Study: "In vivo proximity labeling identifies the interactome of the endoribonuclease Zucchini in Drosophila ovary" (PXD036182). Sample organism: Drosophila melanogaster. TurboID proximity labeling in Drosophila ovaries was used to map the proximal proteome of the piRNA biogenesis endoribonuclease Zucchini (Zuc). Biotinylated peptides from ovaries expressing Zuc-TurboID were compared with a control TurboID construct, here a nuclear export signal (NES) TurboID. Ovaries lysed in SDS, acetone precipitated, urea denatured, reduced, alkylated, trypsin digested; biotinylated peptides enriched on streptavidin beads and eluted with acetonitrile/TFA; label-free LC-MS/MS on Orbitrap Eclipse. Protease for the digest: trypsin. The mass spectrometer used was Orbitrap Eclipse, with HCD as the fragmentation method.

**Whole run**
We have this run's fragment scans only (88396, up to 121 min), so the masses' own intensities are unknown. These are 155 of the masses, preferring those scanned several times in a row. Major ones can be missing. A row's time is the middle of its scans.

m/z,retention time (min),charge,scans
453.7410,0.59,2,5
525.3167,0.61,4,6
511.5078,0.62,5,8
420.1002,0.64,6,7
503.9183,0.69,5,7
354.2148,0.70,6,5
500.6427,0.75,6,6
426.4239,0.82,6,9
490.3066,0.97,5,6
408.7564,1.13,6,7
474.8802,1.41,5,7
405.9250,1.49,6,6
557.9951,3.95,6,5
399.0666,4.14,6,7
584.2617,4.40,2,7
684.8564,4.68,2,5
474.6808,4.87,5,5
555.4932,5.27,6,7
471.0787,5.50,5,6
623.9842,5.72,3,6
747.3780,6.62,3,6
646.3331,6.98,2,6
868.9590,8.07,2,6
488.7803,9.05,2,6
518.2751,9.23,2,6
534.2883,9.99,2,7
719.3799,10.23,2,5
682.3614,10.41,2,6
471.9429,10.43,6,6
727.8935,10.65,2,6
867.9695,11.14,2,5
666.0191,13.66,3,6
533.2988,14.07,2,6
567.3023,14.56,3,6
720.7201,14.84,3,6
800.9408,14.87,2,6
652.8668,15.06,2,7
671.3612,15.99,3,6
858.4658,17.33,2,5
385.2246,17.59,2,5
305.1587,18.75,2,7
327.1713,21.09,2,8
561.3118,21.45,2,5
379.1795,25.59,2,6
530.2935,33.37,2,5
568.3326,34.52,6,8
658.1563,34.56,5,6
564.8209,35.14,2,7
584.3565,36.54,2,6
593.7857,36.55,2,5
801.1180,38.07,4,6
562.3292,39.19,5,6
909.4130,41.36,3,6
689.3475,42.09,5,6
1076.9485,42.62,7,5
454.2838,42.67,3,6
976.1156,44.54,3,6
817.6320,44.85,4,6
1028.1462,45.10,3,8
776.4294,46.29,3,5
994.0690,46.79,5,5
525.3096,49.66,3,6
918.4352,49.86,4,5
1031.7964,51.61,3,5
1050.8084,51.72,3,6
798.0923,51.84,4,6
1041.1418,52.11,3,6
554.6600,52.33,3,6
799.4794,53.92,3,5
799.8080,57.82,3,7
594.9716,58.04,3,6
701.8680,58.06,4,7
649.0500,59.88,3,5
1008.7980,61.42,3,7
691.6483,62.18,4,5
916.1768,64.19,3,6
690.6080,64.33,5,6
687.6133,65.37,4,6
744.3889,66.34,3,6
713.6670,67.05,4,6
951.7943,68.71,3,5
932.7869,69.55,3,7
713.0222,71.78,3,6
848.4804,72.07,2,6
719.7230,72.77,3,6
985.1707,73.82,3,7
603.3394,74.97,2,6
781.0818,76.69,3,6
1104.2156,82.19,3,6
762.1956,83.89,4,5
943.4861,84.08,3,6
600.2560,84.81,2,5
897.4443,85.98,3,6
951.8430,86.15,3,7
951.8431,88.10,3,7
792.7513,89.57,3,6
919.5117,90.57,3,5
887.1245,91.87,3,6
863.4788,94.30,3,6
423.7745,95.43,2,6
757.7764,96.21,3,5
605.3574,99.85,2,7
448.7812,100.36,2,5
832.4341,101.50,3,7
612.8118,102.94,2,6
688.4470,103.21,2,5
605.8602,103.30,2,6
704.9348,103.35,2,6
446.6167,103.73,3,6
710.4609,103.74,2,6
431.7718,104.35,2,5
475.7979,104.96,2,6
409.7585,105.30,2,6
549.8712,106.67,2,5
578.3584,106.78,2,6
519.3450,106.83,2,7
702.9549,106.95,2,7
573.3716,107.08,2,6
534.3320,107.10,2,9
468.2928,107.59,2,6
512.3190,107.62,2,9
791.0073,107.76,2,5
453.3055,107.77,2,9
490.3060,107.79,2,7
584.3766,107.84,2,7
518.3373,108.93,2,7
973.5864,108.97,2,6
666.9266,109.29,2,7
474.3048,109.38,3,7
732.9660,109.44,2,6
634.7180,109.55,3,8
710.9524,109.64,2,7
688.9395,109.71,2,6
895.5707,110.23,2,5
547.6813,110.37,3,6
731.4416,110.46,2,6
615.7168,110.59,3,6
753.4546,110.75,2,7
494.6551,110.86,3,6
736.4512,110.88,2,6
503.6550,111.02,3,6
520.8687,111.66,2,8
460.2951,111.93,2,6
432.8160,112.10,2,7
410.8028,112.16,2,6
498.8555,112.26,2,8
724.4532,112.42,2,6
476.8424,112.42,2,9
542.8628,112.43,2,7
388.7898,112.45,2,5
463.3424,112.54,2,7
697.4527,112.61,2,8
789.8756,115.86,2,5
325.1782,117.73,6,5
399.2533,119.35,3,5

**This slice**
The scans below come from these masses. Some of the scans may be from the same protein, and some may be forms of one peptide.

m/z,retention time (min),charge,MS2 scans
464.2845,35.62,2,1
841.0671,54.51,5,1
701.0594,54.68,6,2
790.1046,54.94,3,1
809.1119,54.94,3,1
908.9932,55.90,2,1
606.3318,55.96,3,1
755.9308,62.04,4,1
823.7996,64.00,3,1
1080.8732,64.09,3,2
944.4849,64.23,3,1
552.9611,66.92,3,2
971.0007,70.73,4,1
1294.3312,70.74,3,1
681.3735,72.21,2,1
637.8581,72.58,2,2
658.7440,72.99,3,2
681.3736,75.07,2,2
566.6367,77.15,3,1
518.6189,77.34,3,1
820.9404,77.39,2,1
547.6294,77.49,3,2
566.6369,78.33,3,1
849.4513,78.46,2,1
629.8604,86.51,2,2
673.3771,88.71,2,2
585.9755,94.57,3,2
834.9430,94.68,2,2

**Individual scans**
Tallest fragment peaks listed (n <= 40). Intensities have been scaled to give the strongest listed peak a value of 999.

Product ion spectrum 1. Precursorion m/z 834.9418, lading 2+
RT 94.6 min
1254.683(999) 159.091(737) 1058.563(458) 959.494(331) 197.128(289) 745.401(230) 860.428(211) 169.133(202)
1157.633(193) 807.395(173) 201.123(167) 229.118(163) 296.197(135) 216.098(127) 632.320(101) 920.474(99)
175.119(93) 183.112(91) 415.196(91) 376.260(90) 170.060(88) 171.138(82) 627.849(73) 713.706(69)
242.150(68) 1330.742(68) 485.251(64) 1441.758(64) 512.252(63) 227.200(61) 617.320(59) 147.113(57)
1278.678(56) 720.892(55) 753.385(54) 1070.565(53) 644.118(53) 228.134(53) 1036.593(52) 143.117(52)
Ranked matches: {"VEWPVVVDLFFYR": 0.99}
Assigned peaks: 175.119 is y1 | 485.251 is y3 | 632.320 is y4 | 745.401 is y5 | 860.428 is y6 | 959.494 is y7 | 1058.563 is y8 | 1157.633 is y9 | 1254.683 is y10 | 627.849 is y10^2+ | 720.892 is y11^2+ | 229.118 is b2 | 415.196 is b3 | 512.252 is b4 | 201.123 is a2 | 169.133 is int(PV-CO) | 197.128 is int(PV) | 296.197 is int(PVV) | 159.091 is Imm-W

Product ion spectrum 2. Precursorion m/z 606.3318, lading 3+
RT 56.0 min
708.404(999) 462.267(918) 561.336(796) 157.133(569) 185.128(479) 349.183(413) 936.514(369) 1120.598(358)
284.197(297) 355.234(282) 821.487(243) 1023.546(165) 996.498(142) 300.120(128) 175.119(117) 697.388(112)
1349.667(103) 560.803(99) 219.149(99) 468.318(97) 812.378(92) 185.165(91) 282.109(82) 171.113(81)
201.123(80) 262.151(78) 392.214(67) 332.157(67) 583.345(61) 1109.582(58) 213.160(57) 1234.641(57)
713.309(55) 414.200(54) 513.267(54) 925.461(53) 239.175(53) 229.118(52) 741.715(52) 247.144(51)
Ranked matches: {"AIVAIDNPSDIFVISSR": 0.99}
Assigned peaks: 175.119 is y1 | 262.151 is y2 | 349.183 is y3 | 462.267 is y4 | 561.336 is y5 | 708.404 is y6 | 821.487 is y7 | 936.514 is y8 | 1023.546 is y9 | 1120.598 is y10 | 560.803 is y10^2+ | 1234.641 is y11 | 1349.667 is y12 | 185.128 is b2 | 284.197 is b3 | 355.234 is b4 | 468.318 is b5 | 583.345 is b6 | 697.388 is b7 | 996.498 is b10 | 1109.582 is b11 | 332.157 is y3-NH3 | 157.133 is a2 | 171.113 is int(VA) | 185.165 is int(IV-CO) | 201.123 is int(IS) | 213.160 is int(IV) | 219.149 is int(FV-CO) | 229.118 is int(ID) | 247.144 is int(FV) | 282.109 is int(PSD-H2O) | 300.120 is int(PSD) | 414.200 is int(AIDN)

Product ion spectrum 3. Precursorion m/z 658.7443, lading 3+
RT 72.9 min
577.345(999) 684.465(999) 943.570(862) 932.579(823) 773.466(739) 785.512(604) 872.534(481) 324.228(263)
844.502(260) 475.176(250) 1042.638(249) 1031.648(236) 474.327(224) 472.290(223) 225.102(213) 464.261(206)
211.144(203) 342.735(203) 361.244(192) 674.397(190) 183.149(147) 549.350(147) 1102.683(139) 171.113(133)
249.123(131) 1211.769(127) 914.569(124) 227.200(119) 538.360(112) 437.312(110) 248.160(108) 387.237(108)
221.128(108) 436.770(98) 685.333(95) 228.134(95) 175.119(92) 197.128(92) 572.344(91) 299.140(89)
Ranked matches: {"VVQHLPVVAVFTPIILTK": 0.99}
Assigned peaks: 248.160 is y2 | 361.244 is y3 | 474.327 is y4 | 684.465 is y6 | 342.735 is y6^2+ | 785.512 is y7 | 932.579 is y8 | 1031.648 is y9 | 1102.683 is y10 | 464.261 is b4 | 577.345 is b5 | 674.397 is b6 | 773.466 is b7 | 387.237 is b7^2+ | 872.534 is b8 | 436.770 is b8^2+ | 943.570 is b9 | 472.290 is b9^2+ | 1042.638 is b10 | 549.350 is a5 | 171.113 is int(VA) | 183.149 is int(LP-CO) | 197.128 is int(PV) | 211.144 is int(LP) | 221.128 is int(FT-CO) | 228.134 is int(VQ) | 249.123 is int(FT) | 324.228 is int(PII) | 437.312 is int(PIIL) | 538.360 is int(PIILT)

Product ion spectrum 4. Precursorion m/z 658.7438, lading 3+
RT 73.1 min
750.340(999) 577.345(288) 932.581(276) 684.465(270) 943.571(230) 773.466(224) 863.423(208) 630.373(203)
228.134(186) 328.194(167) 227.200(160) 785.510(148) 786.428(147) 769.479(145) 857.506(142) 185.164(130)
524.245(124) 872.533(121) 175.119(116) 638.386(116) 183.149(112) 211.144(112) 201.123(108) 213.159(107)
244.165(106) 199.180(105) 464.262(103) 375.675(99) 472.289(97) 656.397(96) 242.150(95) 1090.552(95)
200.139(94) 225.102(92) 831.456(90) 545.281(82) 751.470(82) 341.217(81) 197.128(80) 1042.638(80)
Same precursor as scan 3 and at about the same time. Recurring here: scan 3's b7, b8, b9, b9^2+, b10, y6, y7 and y8.
Ranked matches: {"VVQHLPVVAVFTPIILTK": 0.90}
Assigned peaks: 684.465 is y6 | 785.510 is y7 | 932.581 is y8 | 464.262 is b4 | 577.345 is b5 | 773.466 is b7 | 872.533 is b8 | 943.571 is b9 | 472.289 is b9^2+ | 1042.638 is b10

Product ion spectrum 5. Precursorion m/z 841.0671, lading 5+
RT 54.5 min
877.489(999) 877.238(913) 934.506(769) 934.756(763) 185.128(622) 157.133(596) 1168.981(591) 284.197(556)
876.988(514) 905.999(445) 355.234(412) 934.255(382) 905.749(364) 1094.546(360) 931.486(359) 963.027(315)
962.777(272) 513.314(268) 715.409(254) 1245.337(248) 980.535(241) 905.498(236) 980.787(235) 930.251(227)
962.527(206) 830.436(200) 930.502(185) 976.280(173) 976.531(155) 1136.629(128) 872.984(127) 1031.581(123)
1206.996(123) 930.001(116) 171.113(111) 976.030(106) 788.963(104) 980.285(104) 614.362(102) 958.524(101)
Relative to scan 2, the neutral mass is about 2384.33 Da heavier. Shared peaks include scan 2's b2, b3 and b4.
Ranked matches: {"AIVAIDNPSDIFVISSRPIGQRAVLKFAKYTDTTPIAGR": 0.90}
Assigned peaks: 513.314 is y5 | 614.362 is y6 | 715.409 is y7 | 830.436 is y8 | 931.486 is y9 | 1094.546 is y10 | 1031.581 is y28^3+ | 1136.629 is y31^3+ | 1168.981 is y32^3+ | 1206.996 is y33^3+ | 1245.337 is y34^3+ | 185.128 is b2 | 284.197 is b3 | 355.234 is b4 | 157.133 is a2

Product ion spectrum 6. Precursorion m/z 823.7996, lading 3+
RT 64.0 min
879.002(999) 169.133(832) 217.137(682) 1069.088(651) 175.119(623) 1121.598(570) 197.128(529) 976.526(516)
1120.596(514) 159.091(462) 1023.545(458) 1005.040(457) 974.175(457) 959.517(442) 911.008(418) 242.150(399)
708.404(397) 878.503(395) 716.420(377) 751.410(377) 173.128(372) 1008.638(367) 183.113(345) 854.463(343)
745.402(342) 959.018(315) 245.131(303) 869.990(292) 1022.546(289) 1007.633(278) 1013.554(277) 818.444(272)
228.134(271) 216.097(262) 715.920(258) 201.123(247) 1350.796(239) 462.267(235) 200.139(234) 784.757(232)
Relative to scan 2, this peptide measures about 652.40 Da heavier. Recurring here: that scan's y1, y4, y6, y9 and y10. Moved by the same mass: that scan's b4 to 1007.633 (b10 here).
Ranked matches: {"LQLAARAIVAIDNPSDIFVISSR": 0.90}
Assigned peaks: 175.119 is y1 | 462.267 is y4 | 708.404 is y6 | 1023.545 is y9 | 1120.596 is y10 | 242.150 is b2 | 1007.633 is b10 | 1013.554 is y19-H2O^2+ | 1121.598 is y10 isotope

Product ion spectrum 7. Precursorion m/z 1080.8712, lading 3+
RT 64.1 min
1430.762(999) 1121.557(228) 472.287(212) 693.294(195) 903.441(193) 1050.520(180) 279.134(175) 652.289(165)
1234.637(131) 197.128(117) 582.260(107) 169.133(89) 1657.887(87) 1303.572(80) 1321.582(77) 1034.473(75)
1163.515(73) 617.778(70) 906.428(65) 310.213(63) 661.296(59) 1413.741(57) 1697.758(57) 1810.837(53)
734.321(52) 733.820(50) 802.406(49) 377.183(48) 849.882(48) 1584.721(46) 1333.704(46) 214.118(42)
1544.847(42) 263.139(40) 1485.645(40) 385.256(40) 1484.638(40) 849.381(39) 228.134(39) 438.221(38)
Ranked matches: {"PNTDHQPIMEASYVNIPVIAFTNTDSPLR": 0.99}
Assigned peaks: 385.256 is y3 | 472.287 is y4 | 802.406 is y7 | 1050.520 is y9 | 1121.557 is y10 | 1234.637 is y11 | 1333.704 is y12 | 1430.762 is y13 | 1657.887 is y15 | 693.294 is b6 | 1034.473 is b9 | 1163.515 is b10 | 582.260 is b10^2+ | 617.778 is b11^2+ | 1321.582 is b12 | 661.296 is b12^2+ | 1484.638 is b13 | 1697.758 is b15 | 849.381 is b15^2+ | 1810.837 is b16 | 228.134 is y4-NH3^2+ | 1413.741 is y13-NH3 | 1303.572 is b12-H2O | 652.289 is b12-H2O^2+ | 733.820 is b13-H2O^2+ | 169.133 is int(PV-CO) | 197.128 is int(PV) | 214.118 is int(VN) | 263.139 is int(YV) | 310.213 is int(IPV) | 377.183 is int(YVN) | 734.321 is b13-H2O^2+ isotope | 849.882 is b15^2+ isotope | 1485.645 is b13 isotope

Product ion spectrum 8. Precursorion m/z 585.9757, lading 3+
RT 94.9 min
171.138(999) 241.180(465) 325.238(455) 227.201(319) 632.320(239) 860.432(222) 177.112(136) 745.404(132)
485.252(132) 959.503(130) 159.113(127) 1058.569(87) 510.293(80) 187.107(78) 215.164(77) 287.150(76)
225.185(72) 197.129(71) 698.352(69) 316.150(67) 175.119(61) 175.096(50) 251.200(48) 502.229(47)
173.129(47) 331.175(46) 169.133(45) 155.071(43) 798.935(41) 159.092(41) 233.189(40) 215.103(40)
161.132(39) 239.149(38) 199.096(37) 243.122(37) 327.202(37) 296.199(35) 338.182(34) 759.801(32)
Compared with scan 1, this peptide measures about 87.04 Da heavier. Recurring here: that scan's y1, y3, y4, y5, y6, y7 and y8. Shifted by that mass: scan 1's b2 to 316.150 (b3 here), b3 to 502.229 (b4 here).
Ranked matches: {"SVEWPVVVDLFFYR": 0.99}
Assigned peaks: 175.119 is y1 | 338.182 is y2 | 485.252 is y3 | 632.320 is y4 | 745.404 is y5 | 860.432 is y6 | 959.503 is y7 | 1058.569 is y8 | 187.107 is b2 | 316.150 is b3 | 502.229 is b4 | 698.352 is b6 | 159.113 is a2 | 296.199 is int(PVV) | 510.293 is int(PVVVD) | 159.092 is Imm-W

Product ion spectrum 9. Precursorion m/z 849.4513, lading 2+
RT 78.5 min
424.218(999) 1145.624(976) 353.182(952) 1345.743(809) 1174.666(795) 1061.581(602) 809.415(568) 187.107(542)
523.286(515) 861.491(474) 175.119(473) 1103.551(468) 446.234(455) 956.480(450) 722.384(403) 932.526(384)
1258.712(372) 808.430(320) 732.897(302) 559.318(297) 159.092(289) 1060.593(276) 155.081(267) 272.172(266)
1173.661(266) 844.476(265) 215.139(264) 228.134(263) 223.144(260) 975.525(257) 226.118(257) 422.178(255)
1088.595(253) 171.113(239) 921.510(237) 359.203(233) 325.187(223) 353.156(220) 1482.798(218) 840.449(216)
Ranked matches: {"(cam)-SAHSIGLMWWLLAR": 0.50, "SAH(cam)SIGLMWWLLAR": 0.15}
Positional isomers that this scan does not fully resolve.
Assigned peaks (top candidate): 175.119 is y1 | 844.476 is y6 | 975.525 is y7 | 1088.595 is y8 | 1145.624 is y9 | 1258.712 is y10 | 1345.743 is y11 | 1482.798 is y12 | 353.156 is b3 | 732.897 is y12-H2O^2+ | 422.178 is b4-H2O | 840.449 is precursor-H2O^2+ | 159.092 is Imm-W

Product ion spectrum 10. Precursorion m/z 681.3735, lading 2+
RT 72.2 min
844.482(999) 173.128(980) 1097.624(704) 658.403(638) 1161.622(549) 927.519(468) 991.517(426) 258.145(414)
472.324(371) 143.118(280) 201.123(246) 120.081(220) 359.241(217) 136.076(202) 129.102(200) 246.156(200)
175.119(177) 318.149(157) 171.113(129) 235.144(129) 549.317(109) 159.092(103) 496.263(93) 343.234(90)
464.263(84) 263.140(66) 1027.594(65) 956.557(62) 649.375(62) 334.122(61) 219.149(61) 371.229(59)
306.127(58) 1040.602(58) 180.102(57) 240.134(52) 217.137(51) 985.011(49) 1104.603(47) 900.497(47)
Ranked matches: {"SIGLM(ox)WWLLAR": 0.99}
Assigned peaks: 175.119 is y1 | 246.156 is y2 | 359.241 is y3 | 472.324 is y4 | 658.403 is y5 | 844.482 is y6 | 991.517 is y7 | 496.263 is y7^2+ | 1104.603 is y8 | 1161.622 is y9 | 201.123 is b2 | 258.145 is b3 | 371.229 is b4 | 927.519 is y7-CH4SO | 464.263 is y7-CH4SO^2+ | 1040.602 is y8-CH4SO | 1097.624 is y9-CH4SO | 240.134 is b3-H2O | 173.128 is a2 | 343.234 is a4 | 649.375 is precursor-CH4SO^2+ | 143.118 is int(IG-CO) | 171.113 is int(IG) | 306.127 is int(M(ox)W-CO) | 318.149 is int(GLM(ox)) | 334.122 is int(M(ox)W) | 159.092 is Imm-W

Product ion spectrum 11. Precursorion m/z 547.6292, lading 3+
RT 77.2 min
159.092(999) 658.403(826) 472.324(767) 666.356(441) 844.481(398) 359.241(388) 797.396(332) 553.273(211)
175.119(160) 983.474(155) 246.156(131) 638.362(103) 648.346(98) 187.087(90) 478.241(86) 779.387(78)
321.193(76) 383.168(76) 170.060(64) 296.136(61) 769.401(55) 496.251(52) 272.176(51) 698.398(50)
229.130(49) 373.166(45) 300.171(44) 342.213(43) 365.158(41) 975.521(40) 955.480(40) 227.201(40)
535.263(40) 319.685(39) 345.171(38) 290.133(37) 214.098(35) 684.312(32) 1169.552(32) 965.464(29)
Against scan 10, the neutral mass is about 279.13 Da heavier. Recurring here: scan 10's y1, y2, y3, y4, y5 and y6.
Ranked matches: {"SAHSIGLMWWLLAR": 0.99}
Assigned peaks: 175.119 is y1 | 246.156 is y2 | 359.241 is y3 | 472.324 is y4 | 658.403 is y5 | 844.481 is y6 | 975.521 is y7 | 296.136 is b3 | 383.168 is b4 | 496.251 is b5 | 553.273 is b6 | 666.356 is b7 | 797.396 is b8 | 983.474 is b9 | 1169.552 is b10 | 229.130 is y2-NH3 | 342.213 is y3-NH3 | 321.193 is y5-NH3^2+ | 365.158 is b4-H2O | 478.241 is b5-H2O | 535.263 is b6-H2O | 648.346 is b7-H2O | 779.387 is b8-H2O | 965.464 is b9-H2O | 638.362 is a7 | 769.401 is a8 | 955.480 is a9 | 272.176 is int(WL-CO) | 300.171 is int(WL) | 345.171 is int(WW-CO) | 373.166 is int(WW) | 159.092 is Imm-W

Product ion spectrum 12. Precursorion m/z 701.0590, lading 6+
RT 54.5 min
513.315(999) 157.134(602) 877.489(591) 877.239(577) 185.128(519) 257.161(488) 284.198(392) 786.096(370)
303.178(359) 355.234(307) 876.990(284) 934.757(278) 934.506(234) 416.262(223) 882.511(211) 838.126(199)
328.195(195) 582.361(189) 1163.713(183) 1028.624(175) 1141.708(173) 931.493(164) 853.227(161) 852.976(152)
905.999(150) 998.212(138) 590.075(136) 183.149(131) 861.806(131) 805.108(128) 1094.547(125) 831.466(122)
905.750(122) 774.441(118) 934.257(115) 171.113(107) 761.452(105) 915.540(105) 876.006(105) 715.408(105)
Same neutral mass as scan 5, at another charge and at about the same time. Recurring here: scan 5's b2, b3, b4, y5, y7, y9 and y10.
Ranked matches: {"AIVAIDNPSDIFVISSRPIGQRAVLKFAKYTDTTPIAGR": 0.60}
Assigned peaks: 303.178 is y3 | 416.262 is y4 | 513.315 is y5 | 257.161 is y5^2+ | 715.408 is y7 | 931.493 is y9 | 1094.547 is y10 | 185.128 is b2 | 284.198 is b3 | 355.234 is b4 | 157.134 is a2 | 171.113 is int(VA)

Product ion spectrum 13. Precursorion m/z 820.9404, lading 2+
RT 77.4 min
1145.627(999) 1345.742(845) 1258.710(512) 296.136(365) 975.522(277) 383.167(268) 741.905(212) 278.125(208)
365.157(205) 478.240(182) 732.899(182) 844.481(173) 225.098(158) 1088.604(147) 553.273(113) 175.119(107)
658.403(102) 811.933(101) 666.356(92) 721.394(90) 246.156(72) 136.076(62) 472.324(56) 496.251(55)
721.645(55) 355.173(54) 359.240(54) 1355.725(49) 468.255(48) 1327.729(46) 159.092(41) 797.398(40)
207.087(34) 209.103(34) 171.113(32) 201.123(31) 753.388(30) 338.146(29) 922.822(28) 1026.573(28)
The same neutral mass as scan 11, in a different charge state and at about the same time. Shared peaks include scan 11's b8, y1, y2, y3, y4, y5, y6 and y7.
Ranked matches: {"SAHSIGLMWWLLAR": 0.99}
Assigned peaks: 175.119 is y1 | 246.156 is y2 | 359.240 is y3 | 472.324 is y4 | 658.403 is y5 | 844.481 is y6 | 975.522 is y7 | 1088.604 is y8 | 1145.627 is y9 | 1258.710 is y10 | 1345.742 is y11 | 741.905 is y12^2+ | 296.136 is b3 | 383.167 is b4 | 496.251 is b5 | 553.273 is b6 | 666.356 is b7 | 797.398 is b8 | 1327.729 is y11-H2O | 732.899 is y12-H2O^2+ | 278.125 is b3-H2O | 365.157 is b4-H2O | 478.240 is b5-H2O | 355.173 is a4 | 468.255 is a5 | 811.933 is precursor-H2O^2+ | 171.113 is int(IG) | 201.123 is int(SI) | 207.087 is int(HS-H2O) | 209.103 is int(AH) | 225.098 is int(HS) | 159.092 is Imm-W

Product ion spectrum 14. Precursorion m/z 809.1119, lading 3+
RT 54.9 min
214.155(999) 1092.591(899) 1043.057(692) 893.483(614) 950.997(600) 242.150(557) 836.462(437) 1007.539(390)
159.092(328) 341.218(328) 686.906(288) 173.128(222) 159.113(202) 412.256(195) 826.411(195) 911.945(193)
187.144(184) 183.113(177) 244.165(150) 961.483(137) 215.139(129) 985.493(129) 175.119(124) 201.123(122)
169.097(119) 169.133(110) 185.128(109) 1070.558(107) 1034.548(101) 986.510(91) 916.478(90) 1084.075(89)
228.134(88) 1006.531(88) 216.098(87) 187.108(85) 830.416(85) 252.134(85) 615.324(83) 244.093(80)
Ranked matches: {"(cam)-AIVAIDNPSDIFVISSRPIGQR": 0.30}
Assigned peaks: 175.119 is y1 | 686.906 is y12^2+ | 836.462 is y15^2+ | 893.483 is y16^2+ | 950.997 is y17^2+ | 1007.539 is y18^2+ | 1043.057 is y19^2+ | 1092.591 is y20^2+ | 242.150 is b2 | 341.218 is b3 | 412.256 is b4 | 1034.548 is y19-NH3^2+ | 1084.075 is y20-NH3^2+ | 214.155 is a2 | 173.128 is int(IS-CO) | 183.113 is int(IS-H2O) | 185.128 is int(AI) | 201.123 is int(IS)

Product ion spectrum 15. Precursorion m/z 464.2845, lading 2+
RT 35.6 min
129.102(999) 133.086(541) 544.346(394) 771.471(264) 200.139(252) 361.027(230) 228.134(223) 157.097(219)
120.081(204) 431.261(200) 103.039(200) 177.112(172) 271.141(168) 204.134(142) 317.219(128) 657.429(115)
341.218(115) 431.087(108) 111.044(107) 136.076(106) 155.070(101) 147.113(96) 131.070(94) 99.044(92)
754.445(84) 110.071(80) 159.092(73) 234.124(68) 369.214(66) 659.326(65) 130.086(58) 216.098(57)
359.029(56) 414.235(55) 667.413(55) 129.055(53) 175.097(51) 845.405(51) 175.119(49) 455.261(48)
Ranked matches: {"GVNILNLGK": 0.99}
Assigned peaks: 147.113 is y1 | 204.134 is y2 | 317.219 is y3 | 431.261 is y4 | 544.346 is y5 | 657.429 is y6 | 771.471 is y7 | 157.097 is b2 | 271.141 is b3 | 130.086 is y1-NH3 | 414.235 is y4-NH3 | 754.445 is y7-NH3 | 129.102 is a2 | 200.139 is int(NI-CO) | 228.134 is int(NI) | 341.218 is int(NIL) | 455.261 is int(NILN)

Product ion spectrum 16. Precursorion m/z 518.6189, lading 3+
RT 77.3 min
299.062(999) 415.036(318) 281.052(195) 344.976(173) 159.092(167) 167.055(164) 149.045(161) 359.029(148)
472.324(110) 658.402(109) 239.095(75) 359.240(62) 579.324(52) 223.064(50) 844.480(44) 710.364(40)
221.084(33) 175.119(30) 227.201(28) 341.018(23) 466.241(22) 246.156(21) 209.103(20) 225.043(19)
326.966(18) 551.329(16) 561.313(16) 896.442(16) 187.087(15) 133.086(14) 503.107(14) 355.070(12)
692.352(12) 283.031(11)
Against scan 11, the neutral mass is about 87.03 Da lighter. The peaks in common include that scan's y1, y2, y3, y4, y5 and y6. Shifted by that mass: scan 11's b3 to 209.103 (b2 here), b6 to 466.241 (b5 here), b7 to 579.324 (b6 here), b8 to 710.364 (b7 here), b9 to 896.442 (b8 here).
Ranked matches: {"AHSIGLMWWLLAR": 0.99}
Assigned peaks: 175.119 is y1 | 246.156 is y2 | 359.240 is y3 | 472.324 is y4 | 658.402 is y5 | 844.480 is y6 | 209.103 is b2 | 466.241 is b5 | 579.324 is b6 | 710.364 is b7 | 896.442 is b8 | 561.313 is b6-H2O | 692.352 is b7-H2O | 551.329 is a6 | 159.092 is Imm-W

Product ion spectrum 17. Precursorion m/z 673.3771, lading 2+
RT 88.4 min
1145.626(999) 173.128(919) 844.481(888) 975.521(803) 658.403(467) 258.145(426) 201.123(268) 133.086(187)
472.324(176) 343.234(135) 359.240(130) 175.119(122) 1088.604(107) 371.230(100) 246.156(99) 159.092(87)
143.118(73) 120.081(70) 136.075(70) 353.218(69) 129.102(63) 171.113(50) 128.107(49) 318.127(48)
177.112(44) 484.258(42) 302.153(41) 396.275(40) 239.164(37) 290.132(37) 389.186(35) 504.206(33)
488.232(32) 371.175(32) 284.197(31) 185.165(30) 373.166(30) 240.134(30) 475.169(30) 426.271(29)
Compared with scan 10, this peptide measures about 15.99 Da lighter. Recurring here: that scan's b3, b4, y1, y2, y3, y4, y5 and y6. Shifted by that mass: scan 10's y7 to 975.521, y8 to 1088.604, y9 to 1145.626.
Ranked matches: {"SIGLMWWLLAR": 0.99}
Assigned peaks: 175.119 is y1 | 246.156 is y2 | 359.240 is y3 | 472.324 is y4 | 658.403 is y5 | 844.481 is y6 | 975.521 is y7 | 1088.604 is y8 | 1145.626 is y9 | 201.123 is b2 | 258.145 is b3 | 371.230 is b4 | 240.134 is b3-H2O | 353.218 is b4-H2O | 484.258 is b5-H2O | 173.128 is a2 | 343.234 is a4 | 143.118 is int(IG-CO) | 171.113 is int(IG) | 284.197 is int(IGL) | 290.132 is int(MW-CO) | 302.153 is int(GLM) | 318.127 is int(MW) | 373.166 is int(WW) | 488.232 is int(GLMW) | 504.206 is int(MWW) | 159.092 is Imm-W

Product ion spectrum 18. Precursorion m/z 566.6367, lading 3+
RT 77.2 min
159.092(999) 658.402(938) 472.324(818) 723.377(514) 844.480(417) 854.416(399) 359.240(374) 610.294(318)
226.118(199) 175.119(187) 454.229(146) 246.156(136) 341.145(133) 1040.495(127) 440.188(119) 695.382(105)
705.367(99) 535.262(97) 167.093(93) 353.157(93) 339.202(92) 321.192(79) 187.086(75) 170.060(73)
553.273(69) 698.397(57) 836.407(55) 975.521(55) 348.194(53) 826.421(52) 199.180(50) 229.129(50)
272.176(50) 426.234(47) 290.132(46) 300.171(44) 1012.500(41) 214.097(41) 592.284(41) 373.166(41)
Ranked matches: {"(cam)-SAHSIGLMWWLLAR": 0.40, "SAH(cam)SIGLMWWLLAR": 0.30}
Positional isomers that this scan does not fully resolve.
Assigned peaks (top candidate): 175.119 is y1 | 246.156 is y2 | 359.240 is y3 | 472.324 is y4 | 658.402 is y5 | 844.480 is y6 | 975.521 is y7 | 353.157 is b3 | 440.188 is b4 | 553.273 is b5 | 610.294 is b6 | 723.377 is b7 | 854.416 is b8 | 1040.495 is b9 | 229.129 is y2-NH3 | 321.192 is y5-NH3^2+ | 535.262 is b5-H2O | 592.284 is b6-H2O | 705.367 is b7-H2O | 836.407 is b8-H2O | 695.382 is a7 | 826.421 is a8 | 1012.500 is a9 | 272.176 is int(WL-CO) | 300.171 is int(WL) | 373.166 is int(WW) | 159.092 is Imm-W

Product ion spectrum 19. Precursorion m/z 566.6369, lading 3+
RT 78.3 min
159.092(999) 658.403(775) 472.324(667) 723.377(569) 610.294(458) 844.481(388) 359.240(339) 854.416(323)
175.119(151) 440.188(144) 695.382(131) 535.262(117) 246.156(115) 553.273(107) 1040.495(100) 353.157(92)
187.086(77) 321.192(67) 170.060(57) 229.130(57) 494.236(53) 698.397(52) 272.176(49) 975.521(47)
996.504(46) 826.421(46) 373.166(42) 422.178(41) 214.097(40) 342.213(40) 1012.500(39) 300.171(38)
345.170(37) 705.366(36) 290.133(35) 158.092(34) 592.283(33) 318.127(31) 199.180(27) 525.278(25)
Relative to scan 13, the neutral mass is about 57.02 Da heavier. The peaks in common include scan 13's y1, y2, y3, y4, y5, y6 and y7. Shifted by that mass: that scan's b3 to 353.157, b4 to 440.188, b5 to 553.273, b6 to 610.294, b7 to 723.377.
Ranked matches: {"(cam)-SAHSIGLMWWLLAR": 0.65, "SAH(cam)SIGLMWWLLAR": 0.05}
Positional isomers that this scan does not fully resolve.
Assigned peaks (top candidate): 175.119 is y1 | 246.156 is y2 | 359.240 is y3 | 472.324 is y4 | 658.403 is y5 | 844.481 is y6 | 975.521 is y7 | 353.157 is b3 | 440.188 is b4 | 553.273 is b5 | 610.294 is b6 | 723.377 is b7 | 854.416 is b8 | 1040.495 is b9 | 158.092 is y1-NH3 | 229.130 is y2-NH3 | 342.213 is y3-NH3 | 321.192 is y5-NH3^2+ | 422.178 is b4-H2O | 535.262 is b5-H2O | 592.283 is b6-H2O | 705.366 is b7-H2O | 525.278 is a5 | 695.382 is a7 | 826.421 is a8 | 1012.500 is a9 | 272.176 is int(WL-CO) | 290.133 is int(MW-CO) | 300.171 is int(WL) | 318.127 is int(MW) | 345.170 is int(WW-CO) | 373.166 is int(WW) | 159.092 is Imm-W

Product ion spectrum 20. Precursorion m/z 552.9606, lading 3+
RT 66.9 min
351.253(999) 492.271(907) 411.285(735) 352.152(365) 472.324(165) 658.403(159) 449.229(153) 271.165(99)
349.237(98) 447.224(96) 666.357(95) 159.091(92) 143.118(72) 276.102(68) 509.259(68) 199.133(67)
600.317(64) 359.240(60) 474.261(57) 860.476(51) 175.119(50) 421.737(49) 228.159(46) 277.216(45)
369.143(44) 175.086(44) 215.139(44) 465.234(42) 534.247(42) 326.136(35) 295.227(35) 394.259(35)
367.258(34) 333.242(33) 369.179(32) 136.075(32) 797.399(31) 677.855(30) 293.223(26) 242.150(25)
Ranked matches: {"SAHSIGLM(ox)WWLLAR": 0.50, "SAHSIGLMW(ox)WLLAR": 0.40}
Positional isomers that this scan does not fully resolve.
Assigned peaks (top candidate): 175.119 is y1 | 359.240 is y3 | 472.324 is y4 | 658.403 is y5 | 666.357 is b7 | 159.091 is Imm-W

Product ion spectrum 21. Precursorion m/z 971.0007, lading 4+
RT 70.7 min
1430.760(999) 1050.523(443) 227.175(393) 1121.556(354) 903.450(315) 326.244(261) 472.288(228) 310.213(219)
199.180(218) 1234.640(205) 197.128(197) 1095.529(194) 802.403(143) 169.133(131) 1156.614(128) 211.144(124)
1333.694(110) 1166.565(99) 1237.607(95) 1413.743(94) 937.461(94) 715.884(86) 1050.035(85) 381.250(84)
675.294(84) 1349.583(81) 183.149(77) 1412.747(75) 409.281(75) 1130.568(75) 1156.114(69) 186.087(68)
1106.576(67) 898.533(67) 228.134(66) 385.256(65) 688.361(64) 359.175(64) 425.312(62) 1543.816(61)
Compared with scan 7, this peptide measures about 640.38 Da heavier. Shared peaks include that scan's y3, y4, y7, y9, y10, y11 and y13.
Ranked matches: {"LLVVTDPNTDHQPIMEASYVNIPVIAFTNTDSPLR": 0.90}
Assigned peaks: 385.256 is y3 | 472.288 is y4 | 688.361 is y6 | 802.403 is y7 | 903.450 is y8 | 1050.523 is y9 | 1121.556 is y10 | 1234.640 is y11 | 1430.760 is y13 | 715.884 is y13^2+ | 227.175 is b2 | 326.244 is b3 | 425.312 is b4 | 1543.816 is b14 | 228.134 is y4-NH3^2+ | 1412.747 is y13-H2O | 1413.743 is y13-NH3 | 199.180 is a2 | 169.133 is int(PV-CO) | 183.149 is int(PI-CO) | 197.128 is int(PV) | 211.144 is int(PI) | 310.213 is int(IPV) | 381.250 is int(PVIA)
Further peaks fit a co-eluting peptide: NMITGTSQADC(cam)AVLIVAAGTGEFEAGISK (3+), giving 359.175 is b3 | 937.461 is y9 | 1095.529 is y11 | 1166.565 is y12 | 1237.607 is y13 | 1349.583 is b13

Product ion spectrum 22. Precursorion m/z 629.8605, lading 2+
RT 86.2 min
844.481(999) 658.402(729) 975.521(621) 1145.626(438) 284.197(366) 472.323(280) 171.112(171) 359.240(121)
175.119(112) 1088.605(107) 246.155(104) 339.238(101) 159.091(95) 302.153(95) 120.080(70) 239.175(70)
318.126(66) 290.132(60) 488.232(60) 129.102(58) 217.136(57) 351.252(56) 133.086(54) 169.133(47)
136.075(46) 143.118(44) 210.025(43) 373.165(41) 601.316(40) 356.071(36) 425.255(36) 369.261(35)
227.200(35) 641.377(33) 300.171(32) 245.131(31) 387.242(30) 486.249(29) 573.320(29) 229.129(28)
Relative to scan 17, this peptide measures about 87.03 Da lighter. Shared peaks include that scan's y2, y3, y4, y5, y6, y7, y8 and y9. Shifted by that mass: that scan's b3 to 171.112 (b2 here), b4 to 284.197 (b3 here).
Ranked matches: {"IGLMWWLLAR": 0.99}
Assigned peaks: 175.119 is y1 | 246.155 is y2 | 359.240 is y3 | 472.323 is y4 | 658.402 is y5 | 844.481 is y6 | 975.521 is y7 | 1088.605 is y8 | 1145.626 is y9 | 573.320 is y9^2+ | 171.112 is b2 | 284.197 is b3 | 601.316 is b5 | 229.129 is y2-NH3 | 641.377 is y5-NH3 | 143.118 is a2 | 217.136 is int(LM-CO) | 245.131 is int(LM) | 290.132 is int(MW-CO) | 300.171 is int(WL) | 302.153 is int(GLM) | 318.126 is int(MW) | 373.165 is int(WW) | 486.249 is int(WWL) | 488.232 is int(GLMW) | 159.091 is Imm-W

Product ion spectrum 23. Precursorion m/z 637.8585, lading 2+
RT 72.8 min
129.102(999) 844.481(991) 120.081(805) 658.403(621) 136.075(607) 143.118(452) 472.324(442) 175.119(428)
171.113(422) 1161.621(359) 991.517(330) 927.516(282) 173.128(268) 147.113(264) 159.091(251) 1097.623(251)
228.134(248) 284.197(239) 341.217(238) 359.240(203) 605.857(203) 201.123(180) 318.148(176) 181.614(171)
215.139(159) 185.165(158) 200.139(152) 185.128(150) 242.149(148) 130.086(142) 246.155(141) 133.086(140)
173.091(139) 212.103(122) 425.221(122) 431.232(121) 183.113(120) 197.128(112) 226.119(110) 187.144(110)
Compared with scan 22, this peptide measures about 16.00 Da heavier. Recurring here: that scan's b2, b3, y1, y2, y3, y4, y5 and y6. Shifted by that mass: that scan's y7 to 991.517, y9 to 1161.621.
Ranked matches: {"IGLM(ox)WWLLAR": 0.99}
Assigned peaks: 175.119 is y1 | 246.155 is y2 | 359.240 is y3 | 472.324 is y4 | 658.403 is y5 | 844.481 is y6 | 991.517 is y7 | 1161.621 is y9 | 171.113 is b2 | 284.197 is b3 | 431.232 is b4 | 927.516 is y7-CH4SO | 1097.623 is y9-CH4SO | 143.118 is a2 | 605.857 is precursor-CH4SO^2+ | 185.128 is int(LA) | 318.148 is int(GLM(ox)) | 159.091 is Imm-W

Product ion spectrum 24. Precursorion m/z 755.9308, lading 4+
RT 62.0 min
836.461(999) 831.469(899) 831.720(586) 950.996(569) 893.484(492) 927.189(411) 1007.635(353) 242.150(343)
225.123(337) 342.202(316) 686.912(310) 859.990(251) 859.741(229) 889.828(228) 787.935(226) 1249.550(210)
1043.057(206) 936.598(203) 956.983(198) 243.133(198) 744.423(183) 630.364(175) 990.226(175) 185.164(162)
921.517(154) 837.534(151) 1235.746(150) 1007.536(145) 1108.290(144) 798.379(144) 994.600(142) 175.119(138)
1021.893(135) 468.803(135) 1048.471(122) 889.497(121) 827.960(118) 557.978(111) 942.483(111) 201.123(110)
Relative to scan 6, the neutral mass is about 551.32 Da heavier. Recurring here: that scan's b2, b10 and y1.
Ranked matches: {"LQLAARAIVAIDNPSDIFVISSRPIGQR": 0.90}
Assigned peaks: 175.119 is y1 | 630.364 is y11^2+ | 686.912 is y12^2+ | 744.423 is y13^2+ | 787.935 is y14^2+ | 836.461 is y15^2+ | 557.978 is y15^3+ | 893.484 is y16^2+ | 950.996 is y17^2+ | 1007.536 is y18^2+ | 1043.057 is y19^2+ | 889.497 is y25^3+ | 927.189 is y26^3+ | 242.150 is b2 | 837.534 is b8 | 936.598 is b9 | 468.803 is b9^2+ | 1007.635 is b10 | 1235.746 is b12 | 942.483 is y17-NH3^2+ | 225.123 is b2-NH3 | 201.123 is int(IS) | 889.828 is y25^3+ isotope

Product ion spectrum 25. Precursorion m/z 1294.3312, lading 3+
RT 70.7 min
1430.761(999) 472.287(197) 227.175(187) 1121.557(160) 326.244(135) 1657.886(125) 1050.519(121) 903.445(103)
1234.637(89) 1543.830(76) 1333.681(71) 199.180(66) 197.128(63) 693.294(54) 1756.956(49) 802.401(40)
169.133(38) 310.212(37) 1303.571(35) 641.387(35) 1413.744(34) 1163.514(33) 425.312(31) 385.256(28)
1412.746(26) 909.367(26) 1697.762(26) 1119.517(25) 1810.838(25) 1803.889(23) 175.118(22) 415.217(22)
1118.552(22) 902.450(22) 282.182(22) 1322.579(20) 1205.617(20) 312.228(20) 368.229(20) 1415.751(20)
The same neutral mass as scan 21, at another charge and at about the same time. Recurring here: scan 21's y3, y4, y7, y8, y9, y10, y11 and y13.
Ranked matches: {"LLVVTDPNTDHQPIMEASYVNIPVIAFTNTDSPLR": 0.99}
Assigned peaks: 175.118 is y1 | 385.256 is y3 | 472.287 is y4 | 802.401 is y7 | 903.445 is y8 | 1050.519 is y9 | 1121.557 is y10 | 1234.637 is y11 | 1430.761 is y13 | 1657.886 is y15 | 1756.956 is y16 | 227.175 is b2 | 326.244 is b3 | 425.312 is b4 | 641.387 is b6 | 1205.617 is b11 | 1333.681 is b12 | 1803.889 is b16 | 902.450 is b16^2+ | 368.229 is y3-NH3 | 1412.746 is y13-H2O | 1413.744 is y13-NH3 | 199.180 is a2 | 169.133 is int(PV-CO) | 197.128 is int(PV) | 310.212 is int(IPV) | 312.228 is int(LVV) | 415.217 is int(VVTD) | 693.294 is int(PNTDHQ)

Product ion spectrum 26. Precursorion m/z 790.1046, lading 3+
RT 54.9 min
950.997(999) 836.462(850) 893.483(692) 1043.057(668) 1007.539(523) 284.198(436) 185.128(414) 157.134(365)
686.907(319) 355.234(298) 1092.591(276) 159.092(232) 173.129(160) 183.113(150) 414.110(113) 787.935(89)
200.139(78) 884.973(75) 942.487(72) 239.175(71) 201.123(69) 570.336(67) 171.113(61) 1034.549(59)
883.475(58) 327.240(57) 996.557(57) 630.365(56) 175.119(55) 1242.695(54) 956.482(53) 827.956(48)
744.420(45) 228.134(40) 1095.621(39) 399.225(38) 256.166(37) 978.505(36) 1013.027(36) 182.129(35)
Against scan 2, the neutral mass is about 551.32 Da heavier. Shared peaks include scan 2's b2, b3, b4 and y1. Moved by the same mass, divided by the ion's charge: scan 2's y10^2+ to 836.462 (y15^2+ here).
Ranked matches: {"AIVAIDNPSDIFVISSRPIGQR": 0.99}
Assigned peaks: 175.119 is y1 | 570.336 is y5 | 630.365 is y11^2+ | 686.907 is y12^2+ | 744.420 is y13^2+ | 787.935 is y14^2+ | 836.462 is y15^2+ | 893.483 is y16^2+ | 950.997 is y17^2+ | 1007.539 is y18^2+ | 1043.057 is y19^2+ | 1092.591 is y20^2+ | 185.128 is b2 | 284.198 is b3 | 355.234 is b4 | 883.475 is y8-NH3 | 996.557 is y9-NH3 | 1095.621 is y10-NH3 | 1242.695 is y11-NH3 | 827.956 is y15-NH3^2+ | 884.973 is y16-NH3^2+ | 942.487 is y17-NH3^2+ | 1034.549 is y19-NH3^2+ | 157.134 is a2 | 327.240 is a4 | 171.113 is int(VA) | 173.129 is int(IS-CO) | 183.113 is int(IS-H2O) | 201.123 is int(IS) | 399.225 is int(VAID)

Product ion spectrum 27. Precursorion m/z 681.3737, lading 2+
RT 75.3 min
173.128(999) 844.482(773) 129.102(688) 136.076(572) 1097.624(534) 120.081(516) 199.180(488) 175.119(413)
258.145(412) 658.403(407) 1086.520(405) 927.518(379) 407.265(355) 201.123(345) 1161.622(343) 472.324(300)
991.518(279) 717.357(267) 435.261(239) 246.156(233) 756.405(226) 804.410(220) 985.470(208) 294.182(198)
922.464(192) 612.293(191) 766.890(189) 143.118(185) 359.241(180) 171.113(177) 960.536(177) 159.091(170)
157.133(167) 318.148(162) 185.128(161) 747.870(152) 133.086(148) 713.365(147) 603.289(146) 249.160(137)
Same precursor as scan 10, but 3 min later. The peaks in common include scan 10's y1, y2, y3, y4, y5, y6, y7 and y9.
Ranked matches: {"SIGLM(ox)WWLLAR": 0.99}
Assigned peaks: 175.119 is y1 | 246.156 is y2 | 359.241 is y3 | 472.324 is y4 | 658.403 is y5 | 844.482 is y6 | 991.518 is y7 | 1161.622 is y9 | 201.123 is b2 | 258.145 is b3 | 927.518 is y7-CH4SO | 1097.624 is y9-CH4SO | 173.128 is a2 | 318.148 is int(GLM(ox)) | 159.091 is Imm-W

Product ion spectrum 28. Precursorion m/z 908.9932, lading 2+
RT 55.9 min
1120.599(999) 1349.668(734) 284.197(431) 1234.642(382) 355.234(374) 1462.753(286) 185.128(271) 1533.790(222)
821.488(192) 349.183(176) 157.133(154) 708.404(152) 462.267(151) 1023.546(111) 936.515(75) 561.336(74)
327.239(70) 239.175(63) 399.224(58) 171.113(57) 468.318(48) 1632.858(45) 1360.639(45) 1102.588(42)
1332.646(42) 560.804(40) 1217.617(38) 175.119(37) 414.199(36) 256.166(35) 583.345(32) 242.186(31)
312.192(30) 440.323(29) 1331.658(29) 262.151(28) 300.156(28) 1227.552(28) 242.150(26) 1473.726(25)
The same neutral mass as scan 2, at another charge and at about the same time. Recurring here: that scan's y6, y7, y8, y9, y10, y10^2+, y11 and y12.
Ranked matches: {"AIVAIDNPSDIFVISSR": 0.99}
Assigned peaks: 175.119 is y1 | 262.151 is y2 | 349.183 is y3 | 462.267 is y4 | 561.336 is y5 | 708.404 is y6 | 821.488 is y7 | 936.515 is y8 | 1023.546 is y9 | 1120.599 is y10 | 560.804 is y10^2+ | 1234.642 is y11 | 1349.668 is y12 | 1462.753 is y13 | 1533.790 is y14 | 1632.858 is y15 | 185.128 is b2 | 284.197 is b3 | 355.234 is b4 | 468.318 is b5 | 583.345 is b6 | 1102.588 is y10-H2O | 1217.617 is y11-NH3 | 1331.658 is y12-H2O | 1332.646 is y12-NH3 | 157.133 is a2 | 327.239 is a4 | 440.323 is a5 | 171.113 is int(VA) | 300.156 is int(AID) | 399.224 is int(VAID) | 414.199 is int(AIDN)

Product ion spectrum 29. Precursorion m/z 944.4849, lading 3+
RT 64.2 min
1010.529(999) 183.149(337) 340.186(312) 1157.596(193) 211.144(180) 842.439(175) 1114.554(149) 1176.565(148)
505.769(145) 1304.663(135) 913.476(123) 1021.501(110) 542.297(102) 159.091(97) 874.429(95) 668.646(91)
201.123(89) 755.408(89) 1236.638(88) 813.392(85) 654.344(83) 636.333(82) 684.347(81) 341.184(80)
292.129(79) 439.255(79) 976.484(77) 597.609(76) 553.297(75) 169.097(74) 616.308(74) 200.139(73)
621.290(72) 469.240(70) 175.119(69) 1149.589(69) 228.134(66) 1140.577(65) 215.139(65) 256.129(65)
Ranked matches: {"PIEVNTPDKLEYQFFPASGGVFTFK": 0.99}
Assigned peaks: 542.297 is y4 | 755.408 is y7 | 842.439 is y8 | 913.476 is y9 | 1010.529 is y10 | 505.769 is y10^2+ | 1157.596 is y11 | 1304.663 is y12 | 874.429 is y23^3+ | 211.144 is b2 | 340.186 is b3 | 439.255 is b4 | 553.297 is b5 | 654.344 is b6 | 1236.638 is b11 | 341.184 is y6-NH3^2+ | 1140.577 is y11-NH3 | 636.333 is b6-H2O | 183.149 is a2 | 169.097 is int(PA) | 256.129 is int(PAS) | 292.129 is int(YQ) | 469.240 is int(PASGGV)

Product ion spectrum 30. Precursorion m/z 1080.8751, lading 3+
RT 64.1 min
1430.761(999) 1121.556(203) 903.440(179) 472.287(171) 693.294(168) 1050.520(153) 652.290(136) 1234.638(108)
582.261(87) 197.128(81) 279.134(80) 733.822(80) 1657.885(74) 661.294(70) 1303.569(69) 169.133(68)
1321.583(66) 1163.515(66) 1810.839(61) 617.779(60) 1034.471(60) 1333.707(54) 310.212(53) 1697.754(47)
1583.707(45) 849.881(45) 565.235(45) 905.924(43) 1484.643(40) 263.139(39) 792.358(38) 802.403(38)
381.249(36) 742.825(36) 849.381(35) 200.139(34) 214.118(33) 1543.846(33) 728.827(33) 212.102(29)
Same precursor as scan 7 and at about the same time. Shared peaks include scan 7's y4, y7, y9, y10, y11, y12, y13 and y15.
Ranked matches: {"PNTDHQPIMEASYVNIPVIAFTNTDSPLR": 0.99}
Assigned peaks: 472.287 is y4 | 802.403 is y7 | 1050.520 is y9 | 1121.556 is y10 | 1234.638 is y11 | 1333.707 is y12 | 1430.761 is y13 | 1543.846 is y14 | 1657.885 is y15 | 212.102 is b2 | 565.235 is b5 | 693.294 is b6 | 1034.471 is b9 | 1163.515 is b10 | 582.261 is b10^2+ | 617.779 is b11^2+ | 1321.583 is b12 | 661.294 is b12^2+ | 1484.643 is b13 | 742.825 is b13^2+ | 1583.707 is b14 | 792.358 is b14^2+ | 1697.754 is b15 | 849.381 is b15^2+ | 1810.839 is b16 | 905.924 is b16^2+ | 1303.569 is b12-H2O | 652.290 is b12-H2O^2+ | 733.822 is b13-H2O^2+ | 169.133 is int(PV-CO) | 197.128 is int(PV) | 214.118 is int(VN) | 263.139 is int(YV) | 310.212 is int(IPV) | 381.249 is int(PVIA) | 849.881 is b15^2+ isotope

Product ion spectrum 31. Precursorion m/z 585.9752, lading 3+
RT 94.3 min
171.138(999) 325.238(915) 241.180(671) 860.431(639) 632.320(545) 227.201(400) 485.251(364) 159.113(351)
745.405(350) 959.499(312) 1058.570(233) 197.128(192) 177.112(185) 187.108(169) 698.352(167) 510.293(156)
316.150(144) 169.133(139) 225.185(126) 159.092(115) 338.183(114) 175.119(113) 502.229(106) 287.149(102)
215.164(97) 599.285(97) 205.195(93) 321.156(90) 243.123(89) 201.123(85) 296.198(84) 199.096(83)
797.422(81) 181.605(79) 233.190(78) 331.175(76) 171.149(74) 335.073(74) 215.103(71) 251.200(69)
Same precursor as scan 8. Shared peaks include that scan's y1, y2, y3, y4, y5, y6, y7 and y8.
Ranked matches: {"SVEWPVVVDLFFYR": 0.99}
Assigned peaks: 175.119 is y1 | 338.183 is y2 | 485.251 is y3 | 632.320 is y4 | 745.405 is y5 | 860.431 is y6 | 959.499 is y7 | 1058.570 is y8 | 187.108 is b2 | 316.150 is b3 | 502.229 is b4 | 599.285 is b5 | 698.352 is b6 | 797.422 is b7 | 321.156 is y2-NH3 | 159.113 is a2 | 169.133 is int(PV-CO) | 197.128 is int(PV) | 215.103 is int(VD) | 296.198 is int(PVV) | 510.293 is int(PVVVD) | 159.092 is Imm-W

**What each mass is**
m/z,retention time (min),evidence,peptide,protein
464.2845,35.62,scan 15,GVNILNLGK,sta
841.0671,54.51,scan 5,AIVAIDNPSDIFVISSRPIGQRAVLKFAKYTDTTPIAGR,sta
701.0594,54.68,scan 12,AIVAIDNPSDIFVISSRPIGQRAVLKFAKYTDTTPIAGR (uncertain),"sta, if the peptide is right"
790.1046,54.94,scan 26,AIVAIDNPSDIFVISSRPIGQR,sta
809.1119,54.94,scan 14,(cam)-AIVAIDNPSDIFVISSRPIGQR (only a guess),"sta, if the peptide is right"
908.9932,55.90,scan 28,AIVAIDNPSDIFVISSR,sta
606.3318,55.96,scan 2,AIVAIDNPSDIFVISSR,sta
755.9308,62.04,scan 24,LQLAARAIVAIDNPSDIFVISSRPIGQR,sta
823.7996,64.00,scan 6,LQLAARAIVAIDNPSDIFVISSR,sta
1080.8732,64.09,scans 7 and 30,PNTDHQPIMEASYVNIPVIAFTNTDSPLR,sta
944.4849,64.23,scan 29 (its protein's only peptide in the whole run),PIEVNTPDKLEYQFFPASGGVFTFK,LD46156p (Q8MR08) (rests on one peptide)
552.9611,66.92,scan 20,SAHSIGLM(ox)WWLLAR (site uncertain),sta
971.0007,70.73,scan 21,LLVVTDPNTDHQPIMEASYVNIPVIAFTNTDSPLR,sta
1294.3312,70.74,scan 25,LLVVTDPNTDHQPIMEASYVNIPVIAFTNTDSPLR,sta
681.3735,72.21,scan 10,SIGLM(ox)WWLLAR,sta
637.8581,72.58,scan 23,IGLM(ox)WWLLAR,sta
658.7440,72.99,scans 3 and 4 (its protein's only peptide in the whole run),VVQHLPVVAVFTPIILTK,Trc8 (rests on one peptide)
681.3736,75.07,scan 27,SIGLM(ox)WWLLAR,sta
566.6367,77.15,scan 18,(cam)-SAHSIGLMWWLLAR (only a guess),"sta, if the peptide is right"
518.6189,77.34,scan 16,AHSIGLMWWLLAR,sta
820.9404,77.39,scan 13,SAHSIGLMWWLLAR,sta
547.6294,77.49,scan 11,SAHSIGLMWWLLAR,sta
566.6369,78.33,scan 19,(cam)-SAHSIGLMWWLLAR (uncertain),"sta, if the peptide is right"
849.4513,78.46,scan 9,(cam)-SAHSIGLMWWLLAR (only a guess),"sta, if the peptide is right"
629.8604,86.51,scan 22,IGLMWWLLAR,sta
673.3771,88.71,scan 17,SIGLMWWLLAR,sta
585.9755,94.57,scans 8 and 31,SVEWPVVVDLFFYR,sta
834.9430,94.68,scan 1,VEWPVVVDLFFYR,sta

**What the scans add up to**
- Scans 1, 2, 5, 6, 7, 8, 10, 11, 13, 15, 16, 17, 20, 21, 22, 23, 24, 25, 26, 27, 28, 30 and 31: 14 peptides of Small ribosomal subunit protein uS2 (sta, P38979). These scans cover residues 45-53, 58-102, 121-155, 167-180 and 192-205 of its 270 residues. Scans 9, 12, 14, 18 and 19 may belong here too.